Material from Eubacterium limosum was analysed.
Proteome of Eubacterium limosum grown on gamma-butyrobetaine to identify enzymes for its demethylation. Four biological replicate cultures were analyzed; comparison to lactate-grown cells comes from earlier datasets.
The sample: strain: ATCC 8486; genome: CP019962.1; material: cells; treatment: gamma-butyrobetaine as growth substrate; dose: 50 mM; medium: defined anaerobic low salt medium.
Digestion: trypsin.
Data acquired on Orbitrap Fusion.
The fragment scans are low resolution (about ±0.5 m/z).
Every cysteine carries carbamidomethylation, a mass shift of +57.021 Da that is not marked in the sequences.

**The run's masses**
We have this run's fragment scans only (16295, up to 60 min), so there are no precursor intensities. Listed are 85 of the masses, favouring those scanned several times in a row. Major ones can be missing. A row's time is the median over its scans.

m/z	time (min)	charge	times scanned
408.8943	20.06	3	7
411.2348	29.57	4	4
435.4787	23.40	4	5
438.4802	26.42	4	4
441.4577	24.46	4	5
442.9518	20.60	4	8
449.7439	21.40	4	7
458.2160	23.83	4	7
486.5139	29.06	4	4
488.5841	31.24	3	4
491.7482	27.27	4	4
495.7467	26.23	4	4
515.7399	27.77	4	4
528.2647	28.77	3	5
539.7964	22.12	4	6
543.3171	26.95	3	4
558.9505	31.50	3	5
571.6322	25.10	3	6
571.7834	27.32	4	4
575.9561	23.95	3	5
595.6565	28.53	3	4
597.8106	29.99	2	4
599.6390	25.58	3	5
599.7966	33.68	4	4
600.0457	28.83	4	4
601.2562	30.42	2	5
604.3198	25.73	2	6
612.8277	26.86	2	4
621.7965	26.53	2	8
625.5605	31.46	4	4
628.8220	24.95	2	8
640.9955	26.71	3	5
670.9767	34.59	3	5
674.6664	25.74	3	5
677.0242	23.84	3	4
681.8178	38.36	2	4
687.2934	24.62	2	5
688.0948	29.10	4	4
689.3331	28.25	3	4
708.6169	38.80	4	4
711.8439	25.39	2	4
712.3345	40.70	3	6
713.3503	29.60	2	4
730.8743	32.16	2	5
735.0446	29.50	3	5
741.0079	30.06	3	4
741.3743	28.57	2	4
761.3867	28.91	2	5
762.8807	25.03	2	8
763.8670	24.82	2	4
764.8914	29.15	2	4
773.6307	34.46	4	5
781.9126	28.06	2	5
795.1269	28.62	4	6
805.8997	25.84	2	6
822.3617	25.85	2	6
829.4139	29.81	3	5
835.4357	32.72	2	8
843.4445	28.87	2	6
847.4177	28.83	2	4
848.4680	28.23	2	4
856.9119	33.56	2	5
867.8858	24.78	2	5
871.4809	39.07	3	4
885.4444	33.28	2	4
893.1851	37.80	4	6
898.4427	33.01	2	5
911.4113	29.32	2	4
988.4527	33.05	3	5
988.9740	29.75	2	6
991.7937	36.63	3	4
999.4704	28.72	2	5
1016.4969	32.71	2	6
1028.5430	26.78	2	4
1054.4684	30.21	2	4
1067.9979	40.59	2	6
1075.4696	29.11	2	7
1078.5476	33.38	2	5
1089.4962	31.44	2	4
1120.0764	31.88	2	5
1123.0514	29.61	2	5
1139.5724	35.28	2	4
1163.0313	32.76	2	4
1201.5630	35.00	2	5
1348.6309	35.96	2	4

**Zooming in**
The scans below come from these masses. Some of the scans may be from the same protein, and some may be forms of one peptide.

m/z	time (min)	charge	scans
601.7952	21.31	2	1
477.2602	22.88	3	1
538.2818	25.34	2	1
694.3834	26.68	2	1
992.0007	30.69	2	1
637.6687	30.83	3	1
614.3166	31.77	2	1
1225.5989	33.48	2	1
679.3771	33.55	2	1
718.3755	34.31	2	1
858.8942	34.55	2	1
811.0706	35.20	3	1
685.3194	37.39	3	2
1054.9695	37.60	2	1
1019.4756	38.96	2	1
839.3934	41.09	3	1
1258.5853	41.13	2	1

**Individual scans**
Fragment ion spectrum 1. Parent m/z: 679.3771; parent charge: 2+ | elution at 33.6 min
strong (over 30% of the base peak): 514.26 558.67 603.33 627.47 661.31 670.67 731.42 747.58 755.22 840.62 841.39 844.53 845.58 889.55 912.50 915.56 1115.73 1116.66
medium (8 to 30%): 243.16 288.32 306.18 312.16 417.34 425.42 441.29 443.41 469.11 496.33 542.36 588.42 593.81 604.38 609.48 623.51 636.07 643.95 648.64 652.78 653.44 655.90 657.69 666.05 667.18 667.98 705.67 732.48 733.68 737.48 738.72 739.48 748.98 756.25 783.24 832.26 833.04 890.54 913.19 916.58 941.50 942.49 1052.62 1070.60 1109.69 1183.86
Best match: IESLAIQWELR (firm, 99%)
Source protein: ATP-binding protein (B2M23_10570, A0AAC9W376)
Explained peaks: y2 = 288.32, y3 = 417.34, y4 = 603.33, y5 = 731.42, y6 = 844.53, y7 = 915.56, y9 = 1115.73, y9++ = 558.67, b2 = 243.16, b4 = 443.41, b5 = 514.26, b6 = 627.47, b8 = 941.50, b9 = 1070.60, b3-H2O = 312.16, b5-H2O = 496.33, b6-H2O = 609.48, b7-H2O = 737.48, b9-H2O = 1052.62, precursor-H2O++ = 670.67, y4 isotope = 604.38, y5 isotope = 732.48, y6 isotope = 845.58, y7 isotope = 916.58, y9 isotope = 1116.66

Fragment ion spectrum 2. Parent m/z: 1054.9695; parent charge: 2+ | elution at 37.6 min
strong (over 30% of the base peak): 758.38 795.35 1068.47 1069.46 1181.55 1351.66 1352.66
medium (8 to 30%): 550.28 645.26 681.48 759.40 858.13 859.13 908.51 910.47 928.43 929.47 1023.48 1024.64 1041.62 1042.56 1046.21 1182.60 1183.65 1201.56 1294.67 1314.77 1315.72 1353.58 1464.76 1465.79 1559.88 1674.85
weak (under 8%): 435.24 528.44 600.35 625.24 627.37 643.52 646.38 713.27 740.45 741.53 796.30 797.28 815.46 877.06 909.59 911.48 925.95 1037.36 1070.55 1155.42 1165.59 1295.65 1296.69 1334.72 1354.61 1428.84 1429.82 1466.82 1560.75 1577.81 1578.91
Best match: DDDGELIGLLCLNMDCQK (firm, 99%)
Source protein: Helix-turn-helix transcriptional regulator (B2M23_18825, A0AAC9QXM9)
Explained peaks: y3 = 435.24, y4 = 550.28, y5 = 681.48, y6 = 795.35, y7 = 908.51, y8 = 1068.47, y9 = 1181.55, y10 = 1294.67, y11 = 1351.66, y12 = 1464.76, y13 = 1577.81, b6 = 645.26, b7 = 758.38, b8 = 815.46, b9 = 928.43, b10 = 1041.62, b11 = 1201.56, b12 = 1314.77, b13 = 1428.84, b15 = 1674.85, y11-NH3 = 1334.72, b6-H2O = 627.37, b7-H2O = 740.45, b9-H2O = 910.47, b10-H2O = 1023.48, b12-H2O = 1296.69, b14 or y13-H2O = 1559.88, precursor-H2O++ = 1046.21, b6 isotope = 646.38, b7-H2O isotope = 741.53, b7 isotope = 759.40, y6 isotope = 796.30, y7 isotope = 909.59, b9 isotope = 929.47, b10-H2O isotope = 1024.64, b10 isotope = 1042.56, y8 isotope = 1069.46, y9 isotope = 1182.60, y10 isotope = 1295.65, b12 isotope = 1315.72, y11 isotope = 1352.66, y12 isotope = 1465.79, y13 isotope = 1578.91

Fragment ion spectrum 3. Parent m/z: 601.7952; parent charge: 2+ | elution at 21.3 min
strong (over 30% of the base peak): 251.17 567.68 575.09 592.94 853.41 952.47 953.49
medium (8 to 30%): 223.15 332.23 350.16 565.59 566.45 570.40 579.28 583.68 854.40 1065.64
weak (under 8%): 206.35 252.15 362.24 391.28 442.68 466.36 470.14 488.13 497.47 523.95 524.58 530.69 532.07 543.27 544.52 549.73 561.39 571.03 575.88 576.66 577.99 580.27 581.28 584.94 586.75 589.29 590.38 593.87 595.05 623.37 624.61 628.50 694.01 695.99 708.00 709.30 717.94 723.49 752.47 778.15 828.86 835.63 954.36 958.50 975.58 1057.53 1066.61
Best match: HLVTETMSER (firm, 99%)
Source protein: ATP-binding protein (B2M23_10570, A0AAC9W376)
Explained peaks: y3 = 391.28, y5 = 623.37, y6 = 752.47, y7 = 853.41, y8 = 952.47, y9 = 1065.64, b2 = 251.17, b3 = 350.16, b3-H2O = 332.23, a2 = 223.15, precursor-H2O++ = 592.94, y7 isotope = 854.40, y8 isotope = 953.49, y9 isotope = 1066.61

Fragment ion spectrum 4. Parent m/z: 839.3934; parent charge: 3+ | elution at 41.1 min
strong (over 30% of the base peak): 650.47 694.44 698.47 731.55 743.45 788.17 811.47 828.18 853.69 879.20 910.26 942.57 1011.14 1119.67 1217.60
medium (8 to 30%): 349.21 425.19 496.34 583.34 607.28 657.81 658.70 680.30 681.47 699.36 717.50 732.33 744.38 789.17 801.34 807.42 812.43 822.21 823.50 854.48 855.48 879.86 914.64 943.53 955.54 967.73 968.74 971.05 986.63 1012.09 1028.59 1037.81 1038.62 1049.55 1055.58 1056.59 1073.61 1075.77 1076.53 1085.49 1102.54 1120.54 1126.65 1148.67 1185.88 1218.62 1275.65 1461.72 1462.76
Best match: VLGNNDVQDFDPFLMLDSFDSK (good, 90%)
Source protein: Quercetin 2,3-dioxygenase (B2M23_18075, A0AAC9QX11)
Explained peaks: y3 = 349.21, y4 = 496.34, y5 = 583.34, y6 = 698.47, y7 = 811.47, y8 = 942.57, y9 = 1055.58, y11++ = 650.47, b9 = 955.54, b10 = 1102.54, b11 = 1217.60, b12++ = 657.81, b13 = 1461.72, b13++ = 731.55, b14++ = 788.17, b15++ = 853.69, b16++ = 910.26, b17++ = 967.73, b18++ = 1011.14, b21++ = 1185.88, b7-H2O = 694.44, b8-NH3 = 823.50, b19-H2O++ = 1075.77, y6 isotope = 699.36, y7 isotope = 812.43, y8 isotope = 943.53, y9 isotope = 1056.59, b11 isotope = 1218.62, b13 isotope = 1462.76

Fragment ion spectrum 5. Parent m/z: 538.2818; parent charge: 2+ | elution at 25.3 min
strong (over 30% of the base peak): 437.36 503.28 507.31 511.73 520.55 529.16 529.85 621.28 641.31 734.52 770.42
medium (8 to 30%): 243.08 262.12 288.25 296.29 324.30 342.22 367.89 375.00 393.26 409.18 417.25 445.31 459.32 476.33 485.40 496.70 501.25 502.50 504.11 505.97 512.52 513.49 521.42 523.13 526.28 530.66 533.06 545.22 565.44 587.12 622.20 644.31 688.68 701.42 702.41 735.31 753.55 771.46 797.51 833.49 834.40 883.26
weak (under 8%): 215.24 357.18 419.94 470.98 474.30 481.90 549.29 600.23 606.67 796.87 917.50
Best match: ELVINNMSR (firm, 99%)
Source protein: Helix-turn-helix transcriptional regulator (B2M23_18825, A0AAC9QXM9)
Explained peaks: y2 = 262.12, y3 = 393.26, y4 = 507.31, y5 = 621.28, y6 = 734.52, y6++ = 367.89, y7 = 833.49, y7++ = 417.25, b2 = 243.08, b3 = 342.22, b3-H2O = 324.30, b4-H2O = 437.36, b7-NH3 = 797.51, a2 = 215.24, precursor-H2O++ = 529.16, y5 isotope = 622.20

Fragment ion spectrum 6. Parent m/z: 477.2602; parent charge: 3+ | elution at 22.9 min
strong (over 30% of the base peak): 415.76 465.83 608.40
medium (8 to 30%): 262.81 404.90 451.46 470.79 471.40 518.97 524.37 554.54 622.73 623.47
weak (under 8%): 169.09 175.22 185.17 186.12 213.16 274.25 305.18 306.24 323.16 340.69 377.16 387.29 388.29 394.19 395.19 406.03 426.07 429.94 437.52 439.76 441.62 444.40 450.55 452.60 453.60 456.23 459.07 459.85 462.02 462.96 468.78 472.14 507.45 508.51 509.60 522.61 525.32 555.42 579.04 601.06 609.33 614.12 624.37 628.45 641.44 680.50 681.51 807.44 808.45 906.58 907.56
Best match: GQHAIDGAGVHLVR (firm, 99%)
Source protein: Quercetin 2,3-dioxygenase (B2M23_18075, A0AAC9QX11)
Explained peaks: y1 = 175.22, y2 = 274.25, y3 = 387.29, y4 = 524.37, y4++ = 262.81, y5 = 623.47, y6 = 680.50, y8++ = 404.90, y10++ = 518.97, y11++ = 554.54, y12++ = 622.73, y12+++ = 415.76, b3 = 323.16, b4 = 394.19, b9 = 807.44, b10 = 906.58, b3-H2O = 305.18, precursor-H2O+++ = 471.40, y3 isotope = 388.29, b4 isotope = 395.19, y4 isotope = 525.32, y5 isotope = 624.37, b10 isotope = 907.56

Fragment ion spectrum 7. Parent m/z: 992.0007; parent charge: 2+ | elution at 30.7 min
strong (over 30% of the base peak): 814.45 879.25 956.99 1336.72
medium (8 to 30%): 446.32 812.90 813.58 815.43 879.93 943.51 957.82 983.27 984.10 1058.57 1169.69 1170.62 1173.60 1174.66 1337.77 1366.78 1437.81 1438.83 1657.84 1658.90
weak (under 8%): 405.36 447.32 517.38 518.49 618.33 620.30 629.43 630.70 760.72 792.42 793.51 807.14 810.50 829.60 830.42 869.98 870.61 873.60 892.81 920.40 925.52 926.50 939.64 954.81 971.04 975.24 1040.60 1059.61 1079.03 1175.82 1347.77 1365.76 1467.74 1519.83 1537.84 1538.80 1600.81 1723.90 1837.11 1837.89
Best match: no reliable match

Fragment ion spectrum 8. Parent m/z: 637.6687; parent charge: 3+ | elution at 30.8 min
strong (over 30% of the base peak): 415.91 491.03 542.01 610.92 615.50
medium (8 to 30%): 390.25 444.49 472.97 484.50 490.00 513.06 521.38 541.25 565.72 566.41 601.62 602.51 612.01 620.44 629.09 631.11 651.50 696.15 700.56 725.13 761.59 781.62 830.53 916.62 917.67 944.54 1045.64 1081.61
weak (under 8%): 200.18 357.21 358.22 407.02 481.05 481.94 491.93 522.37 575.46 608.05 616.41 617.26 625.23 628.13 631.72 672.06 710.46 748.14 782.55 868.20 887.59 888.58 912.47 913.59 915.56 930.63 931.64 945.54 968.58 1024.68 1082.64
Best match: RLDEPVAWGGPIVMNTR (firm, 99%)
Source protein: Quercetin 2,3-dioxygenase (B2M23_18075, A0AAC9QX11)
Explained peaks: y3 = 390.25, y4 = 521.38, y5 = 620.44, y7 = 830.53, y7++ = 415.91, y8 = 887.59, y8++ = 444.49, y9 = 944.54, y9++ = 472.97, y10++ = 565.72, y11++ = 601.62, b6 = 710.46, b7 = 781.62, b8++ = 484.50, b9 = 1024.68, b9++ = 513.06, b10 = 1081.61, b10++ = 541.25, b13++ = 696.15, b14++ = 761.59, a3 = 357.21, y4 isotope = 522.37, b7 isotope = 782.55, y8 isotope = 888.58, y9 isotope = 945.54, b10 isotope = 1082.64

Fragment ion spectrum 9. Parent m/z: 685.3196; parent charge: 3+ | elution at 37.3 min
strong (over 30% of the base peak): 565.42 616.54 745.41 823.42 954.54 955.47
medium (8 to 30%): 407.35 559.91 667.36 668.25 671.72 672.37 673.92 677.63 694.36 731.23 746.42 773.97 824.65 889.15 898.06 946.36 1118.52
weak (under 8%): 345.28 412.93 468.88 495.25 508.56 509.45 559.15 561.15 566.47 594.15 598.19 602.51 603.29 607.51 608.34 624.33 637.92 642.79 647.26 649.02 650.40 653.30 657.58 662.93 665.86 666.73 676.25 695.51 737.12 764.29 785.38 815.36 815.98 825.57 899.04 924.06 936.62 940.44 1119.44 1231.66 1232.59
Best match: DELM(ox)HAFEELEEGTFIK (firm, 99%)
Source protein: Quercetin 2,3-dioxygenase (B2M23_18075, A0AAC9QX11)
Explained peaks: y3 = 407.35, y5 = 565.42, y6 = 694.36, y7 = 823.42, y8 = 936.62, y8++ = 468.88, b8++ = 495.25, b9 = 1118.52, b9++ = 559.91, b10 = 1231.66, b10++ = 616.54, b12++ = 745.41, b13++ = 773.97, b15++ = 898.06, b16++ = 954.54, b5-H2O = 624.33, b15-H2O++ = 889.15, y11++ or b11-H2O++ = 671.72, y5 isotope = 566.47, y6 isotope = 695.51, b9 isotope = 1119.44

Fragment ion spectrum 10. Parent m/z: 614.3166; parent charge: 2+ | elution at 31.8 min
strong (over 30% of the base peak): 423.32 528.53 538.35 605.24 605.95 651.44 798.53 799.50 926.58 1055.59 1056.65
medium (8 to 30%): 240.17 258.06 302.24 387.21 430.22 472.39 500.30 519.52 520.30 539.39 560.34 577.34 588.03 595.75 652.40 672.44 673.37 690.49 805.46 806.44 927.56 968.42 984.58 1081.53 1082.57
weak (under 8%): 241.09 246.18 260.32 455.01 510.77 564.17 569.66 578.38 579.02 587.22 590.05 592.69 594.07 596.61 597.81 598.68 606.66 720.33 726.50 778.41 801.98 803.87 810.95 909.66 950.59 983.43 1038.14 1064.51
Best match: TAEQFIDYLK (firm, 99%)
Source protein: ATP-binding protein (B2M23_10570, A0AAC9W376)
Explained peaks: y2 = 260.32, y3 = 423.32, y4 = 538.35, y5 = 651.44, y6 = 798.53, y7 = 926.58, y8 = 1055.59, y8++ = 528.53, b3 = 302.24, b4 = 430.22, b5 = 577.34, b6 = 690.49, b7 = 805.46, b8 = 968.42, b9 = 1081.53, y8-H2O++ = 519.52, b5-NH3 = 560.34, b6-H2O = 672.44, b6-NH3 = 673.37, b8-H2O = 950.59, b9-NH3 = 1064.51, precursor-H2O++ = 605.24, y4 isotope = 539.39, b5 isotope = 578.38, y5 isotope = 652.40, y6 isotope = 799.50, b7 isotope = 806.44, y7 isotope = 927.56, y8 isotope = 1056.65, b9 isotope = 1082.57

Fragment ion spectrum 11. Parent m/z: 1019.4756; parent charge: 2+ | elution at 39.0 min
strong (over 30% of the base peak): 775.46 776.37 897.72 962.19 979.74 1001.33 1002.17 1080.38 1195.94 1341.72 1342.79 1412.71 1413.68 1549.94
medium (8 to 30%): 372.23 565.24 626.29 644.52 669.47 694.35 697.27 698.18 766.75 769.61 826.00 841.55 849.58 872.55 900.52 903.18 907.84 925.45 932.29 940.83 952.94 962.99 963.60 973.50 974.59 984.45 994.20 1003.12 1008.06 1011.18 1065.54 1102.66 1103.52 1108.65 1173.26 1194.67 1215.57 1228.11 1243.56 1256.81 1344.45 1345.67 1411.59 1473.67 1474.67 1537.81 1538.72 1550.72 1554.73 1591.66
Against scan 9, the neutral mass is about 16.00 Da lighter. The peaks in common include scan 9's y5 and y6. Moved by the same mass: scan 9's b10 to 1215.57.
Best match: DELMHAFEELEEGTFIK (firm, 99%)
Source protein: Quercetin 2,3-dioxygenase (B2M23_18075, A0AAC9QX11)
Explained peaks: y5 = 565.24, y6 = 694.35, y9 = 1065.54, y10 = 1194.67, y11 = 1341.72, y12 = 1412.71, y13 = 1549.94, y13++ = 775.46, y15++ = 897.72, y16++ = 962.19, b5 = 626.29, b6 = 697.27, b8 = 973.50, b10 = 1215.57, b11 = 1344.45, b12 = 1473.67, y11 isotope = 1342.79

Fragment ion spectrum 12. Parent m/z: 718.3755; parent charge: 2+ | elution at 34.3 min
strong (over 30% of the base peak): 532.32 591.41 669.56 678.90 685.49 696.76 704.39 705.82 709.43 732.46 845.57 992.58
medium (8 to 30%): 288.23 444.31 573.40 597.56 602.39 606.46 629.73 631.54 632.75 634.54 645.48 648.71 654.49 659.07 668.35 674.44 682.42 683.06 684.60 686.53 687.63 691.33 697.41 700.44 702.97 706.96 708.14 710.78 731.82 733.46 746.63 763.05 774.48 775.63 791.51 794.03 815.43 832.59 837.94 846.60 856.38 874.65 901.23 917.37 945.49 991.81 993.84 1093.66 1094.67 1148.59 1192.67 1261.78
Best match: AGDVTFISLEDLR (firm, 99%)
Source protein: Four-carbon acid sugar kinase family protein (PTZ04_01555, A0ABT5UJ49)
Explained peaks: y2 = 288.23, y4 = 532.32, y5 = 645.48, y6 = 732.46, y7 = 845.57, y8 = 992.58, y9 = 1093.66, y10 = 1192.67, y11++ = 654.49, y12++ = 683.06, b5 = 444.31, b6 = 591.41, b7 = 704.39, b8 = 791.51, b11 = 1148.59, b12 = 1261.78, b6-H2O = 573.40, precursor-H2O++ = 709.43, y6 isotope = 733.46, y7 isotope = 846.60

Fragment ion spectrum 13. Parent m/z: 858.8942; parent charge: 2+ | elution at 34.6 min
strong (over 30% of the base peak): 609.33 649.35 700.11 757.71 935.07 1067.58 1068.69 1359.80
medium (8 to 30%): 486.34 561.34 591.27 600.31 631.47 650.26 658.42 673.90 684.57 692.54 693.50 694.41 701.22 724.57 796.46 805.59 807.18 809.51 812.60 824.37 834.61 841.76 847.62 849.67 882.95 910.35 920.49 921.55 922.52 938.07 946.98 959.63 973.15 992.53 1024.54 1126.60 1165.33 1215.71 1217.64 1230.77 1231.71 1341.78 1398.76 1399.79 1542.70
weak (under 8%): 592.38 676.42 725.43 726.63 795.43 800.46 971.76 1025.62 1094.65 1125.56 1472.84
Best match: MADPAYFDITGDMIR at M+1 (firm, 99%)
Source protein: Quercetin 2,3-dioxygenase (B2M23_18075, A0AAC9QX11)
Explained peaks: y5 = 591.27, y6 = 692.54, y7 = 805.59, y8 = 920.49, y9 = 1067.58, y10 = 1230.77, y12 = 1398.76, y12++ = 700.11, y13++ = 757.71, b5 = 486.34, b6 = 649.35, b7 = 796.46, b9 = 1024.54, b10 = 1125.56, b6-H2O = 631.47, precursor-H2O++ = 849.67, y5 isotope = 592.38, b6 isotope = 650.26, y8 isotope = 921.55, b9 isotope = 1025.62, y9 isotope = 1068.69, y10 isotope = 1231.71, y12 isotope = 1399.79

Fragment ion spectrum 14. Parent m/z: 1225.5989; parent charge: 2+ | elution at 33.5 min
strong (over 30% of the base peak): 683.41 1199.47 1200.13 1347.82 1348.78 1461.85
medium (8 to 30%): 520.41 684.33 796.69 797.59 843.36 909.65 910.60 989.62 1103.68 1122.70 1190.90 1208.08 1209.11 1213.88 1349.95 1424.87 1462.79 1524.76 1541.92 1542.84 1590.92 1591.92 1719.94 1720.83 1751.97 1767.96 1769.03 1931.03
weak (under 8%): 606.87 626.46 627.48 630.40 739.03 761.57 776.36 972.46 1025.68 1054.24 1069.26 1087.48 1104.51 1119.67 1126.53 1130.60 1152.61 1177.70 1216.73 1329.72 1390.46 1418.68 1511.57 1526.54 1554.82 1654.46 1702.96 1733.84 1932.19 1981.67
Best match: NVMEGSLEENPQNVLIYATSNK (good, 90%)
Source protein: ATP-binding protein (B2M23_10570, A0AAC9W376)
Explained peaks: y5 = 520.41, y6 = 683.41, y8 = 909.65, y10 = 1122.70, y12 = 1347.82, y13 = 1461.85, y14 = 1590.92, y15 = 1719.94, b9 = 989.62, b10 = 1103.68, b14 = 1541.92, b16 = 1767.96, b17 = 1931.03, y12-H2O = 1329.72, y15-NH3 = 1702.96, b8-NH3 = 843.36, b9-NH3 = 972.46, b14-NH3 = 1524.76, precursor-H2O++ = 1216.73, y8 isotope = 910.60, b10 isotope = 1104.51, y12 isotope = 1348.78, y13 isotope = 1462.79, b14 isotope = 1542.84, y15 isotope = 1720.83, b16 isotope = 1769.03, b17 isotope = 1932.19

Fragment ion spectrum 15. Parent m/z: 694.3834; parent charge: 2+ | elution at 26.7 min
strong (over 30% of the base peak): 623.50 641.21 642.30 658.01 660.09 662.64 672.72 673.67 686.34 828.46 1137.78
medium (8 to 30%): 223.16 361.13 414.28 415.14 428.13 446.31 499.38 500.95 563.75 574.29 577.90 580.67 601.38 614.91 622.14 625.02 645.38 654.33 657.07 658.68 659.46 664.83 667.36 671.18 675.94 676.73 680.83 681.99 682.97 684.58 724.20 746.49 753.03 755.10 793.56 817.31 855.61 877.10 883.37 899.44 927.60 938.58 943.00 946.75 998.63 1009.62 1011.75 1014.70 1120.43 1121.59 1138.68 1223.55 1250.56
Best match: HIQATLYDVTVK (firm, 99%)
Source protein: Quercetin 2,3-dioxygenase (B2M23_18075, A0AAC9QX11)
Explained peaks: y4 = 446.31, y6 = 724.20, y8 = 938.58, y9 = 1009.62, y10 = 1137.78, y11 = 1250.56, b3-H2O = 361.13, b11-H2O = 1223.55, a2 = 223.16, precursor-NH3++ = 686.34, y10 isotope = 1138.68

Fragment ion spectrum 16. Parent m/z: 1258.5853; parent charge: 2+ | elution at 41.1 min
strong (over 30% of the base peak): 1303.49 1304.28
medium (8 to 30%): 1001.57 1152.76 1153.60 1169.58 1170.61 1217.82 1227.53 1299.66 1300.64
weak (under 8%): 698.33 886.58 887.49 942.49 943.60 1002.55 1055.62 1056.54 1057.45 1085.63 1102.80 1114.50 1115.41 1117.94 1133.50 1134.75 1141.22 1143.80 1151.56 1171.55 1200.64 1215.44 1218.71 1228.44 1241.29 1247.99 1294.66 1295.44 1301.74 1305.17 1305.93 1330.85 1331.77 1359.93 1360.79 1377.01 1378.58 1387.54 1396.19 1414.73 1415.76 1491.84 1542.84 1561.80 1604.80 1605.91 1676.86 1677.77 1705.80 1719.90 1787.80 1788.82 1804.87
The same neutral mass as scan 4, in a different charge state and at about the same time. Recurring here: that scan's b11, y6, y8 and y9.
Best match: VLGNNDVQDFDPFLMLDSFDSK (good, 90%)
Source protein: Quercetin 2,3-dioxygenase (B2M23_18075, A0AAC9QX11)
Explained peaks: y6 = 698.33, y8 = 942.49, y9 = 1055.62, y11 = 1299.66, y12 = 1414.73, y13 = 1561.80, y14 = 1676.86, y15 = 1804.87, y20++ = 1152.76, b11 = 1217.82, b15 = 1705.80, y15-NH3 = 1787.80, b10-NH3 = 1085.63, y8 isotope = 943.60, b11 isotope = 1218.71, y11 isotope = 1300.64, y12 isotope = 1415.76, y14 isotope = 1677.77

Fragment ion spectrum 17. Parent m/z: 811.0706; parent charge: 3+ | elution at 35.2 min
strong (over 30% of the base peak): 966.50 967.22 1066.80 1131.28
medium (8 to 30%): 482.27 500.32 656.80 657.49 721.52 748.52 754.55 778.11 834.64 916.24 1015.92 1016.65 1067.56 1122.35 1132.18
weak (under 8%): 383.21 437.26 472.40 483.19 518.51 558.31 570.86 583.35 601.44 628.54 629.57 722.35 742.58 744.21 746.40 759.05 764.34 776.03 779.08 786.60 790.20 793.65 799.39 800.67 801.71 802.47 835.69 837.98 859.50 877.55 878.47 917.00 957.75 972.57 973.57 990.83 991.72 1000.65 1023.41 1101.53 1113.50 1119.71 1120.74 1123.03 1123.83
Best match: GIETVTYLIEGDIEHQDSLGNK (firm, 99%)
Source protein: Quercetin 2,3-dioxygenase (B2M23_18075, A0AAC9QX11)
Explained peaks: y11++ = 628.54, y12++ = 656.80, y13++ = 721.52, y14++ = 778.11, y15++ = 834.64, y16++ = 916.24, y17++ = 966.50, y18++ = 1015.92, y19++ = 1066.80, y20++ = 1131.28, y20+++ = 754.55, b5 = 500.32, b6 = 601.44, b8 = 877.55, b10 = 1119.71, b4-H2O = 383.21, b5-H2O = 482.27, b6-H2O = 583.35, b7-H2O = 746.40, b8-H2O = 859.50, b10-H2O = 1101.53, b5-H2O isotope = 483.19, b8 isotope = 878.47, b10 isotope = 1120.74

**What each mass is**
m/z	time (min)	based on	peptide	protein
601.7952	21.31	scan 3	HLVTETMSER	ATP-binding protein (A0AAC9W376)
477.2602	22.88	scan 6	GQHAIDGAGVHLVR	Quercetin 2,3-dioxygenase (A0AAC9QX11)
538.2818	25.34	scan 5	ELVINNMSR	Helix-turn-helix transcriptional regulator (A0AAC9QXM9)
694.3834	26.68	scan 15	HIQATLYDVTVK	Quercetin 2,3-dioxygenase (A0AAC9QX11)
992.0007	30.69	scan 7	no label	-
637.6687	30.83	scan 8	RLDEPVAWGGPIVMNTR	Quercetin 2,3-dioxygenase (A0AAC9QX11)
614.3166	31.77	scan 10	TAEQFIDYLK	ATP-binding protein (A0AAC9W376)
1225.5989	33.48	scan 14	NVMEGSLEENPQNVLIYATSNK	ATP-binding protein (A0AAC9W376)
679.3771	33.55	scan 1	IESLAIQWELR	ATP-binding protein (A0AAC9W376)
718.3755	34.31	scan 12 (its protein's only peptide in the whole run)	AGDVTFISLEDLR	Four-carbon acid sugar kinase family protein (A0ABT5UJ49) (rests on one peptide)
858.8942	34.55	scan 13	MADPAYFDITGDMIR at M+1	Quercetin 2,3-dioxygenase (A0AAC9QX11)
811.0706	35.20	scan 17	GIETVTYLIEGDIEHQDSLGNK	Quercetin 2,3-dioxygenase (A0AAC9QX11)
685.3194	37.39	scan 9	DELM(ox)HAFEELEEGTFIK	Quercetin 2,3-dioxygenase (A0AAC9QX11)
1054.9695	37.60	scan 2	DDDGELIGLLCLNMDCQK	Helix-turn-helix transcriptional regulator (A0AAC9QXM9)
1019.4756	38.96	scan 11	DELMHAFEELEEGTFIK	Quercetin 2,3-dioxygenase (A0AAC9QX11)
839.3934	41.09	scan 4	VLGNNDVQDFDPFLMLDSFDSK	Quercetin 2,3-dioxygenase (A0AAC9QX11)
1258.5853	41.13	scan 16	VLGNNDVQDFDPFLMLDSFDSK	Quercetin 2,3-dioxygenase (A0AAC9QX11)

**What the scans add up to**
- Scans 1, 3, 10 and 14: 4 peptides of ATP-binding protein (B2M23_10570, A0AAC9W376). These scans cover residues 319-340, 342-351, 405-415 and 423-432 of its 439 residues.
- Scans 2 and 5: 2 peptides of Helix-turn-helix transcriptional regulator (B2M23_18825, A0AAC9QXM9). These scans cover residues 95-112 and 145-153 of its 215 residues.
- Scans 4, 6, 8, 9, 11, 13, 15, 16 and 17: 7 peptides of Quercetin 2,3-dioxygenase (B2M23_18075, A0AAC9QX11). These scans cover residues 12-47, 63-84, 128-142, 168-179 and 243-276 of its 281 residues.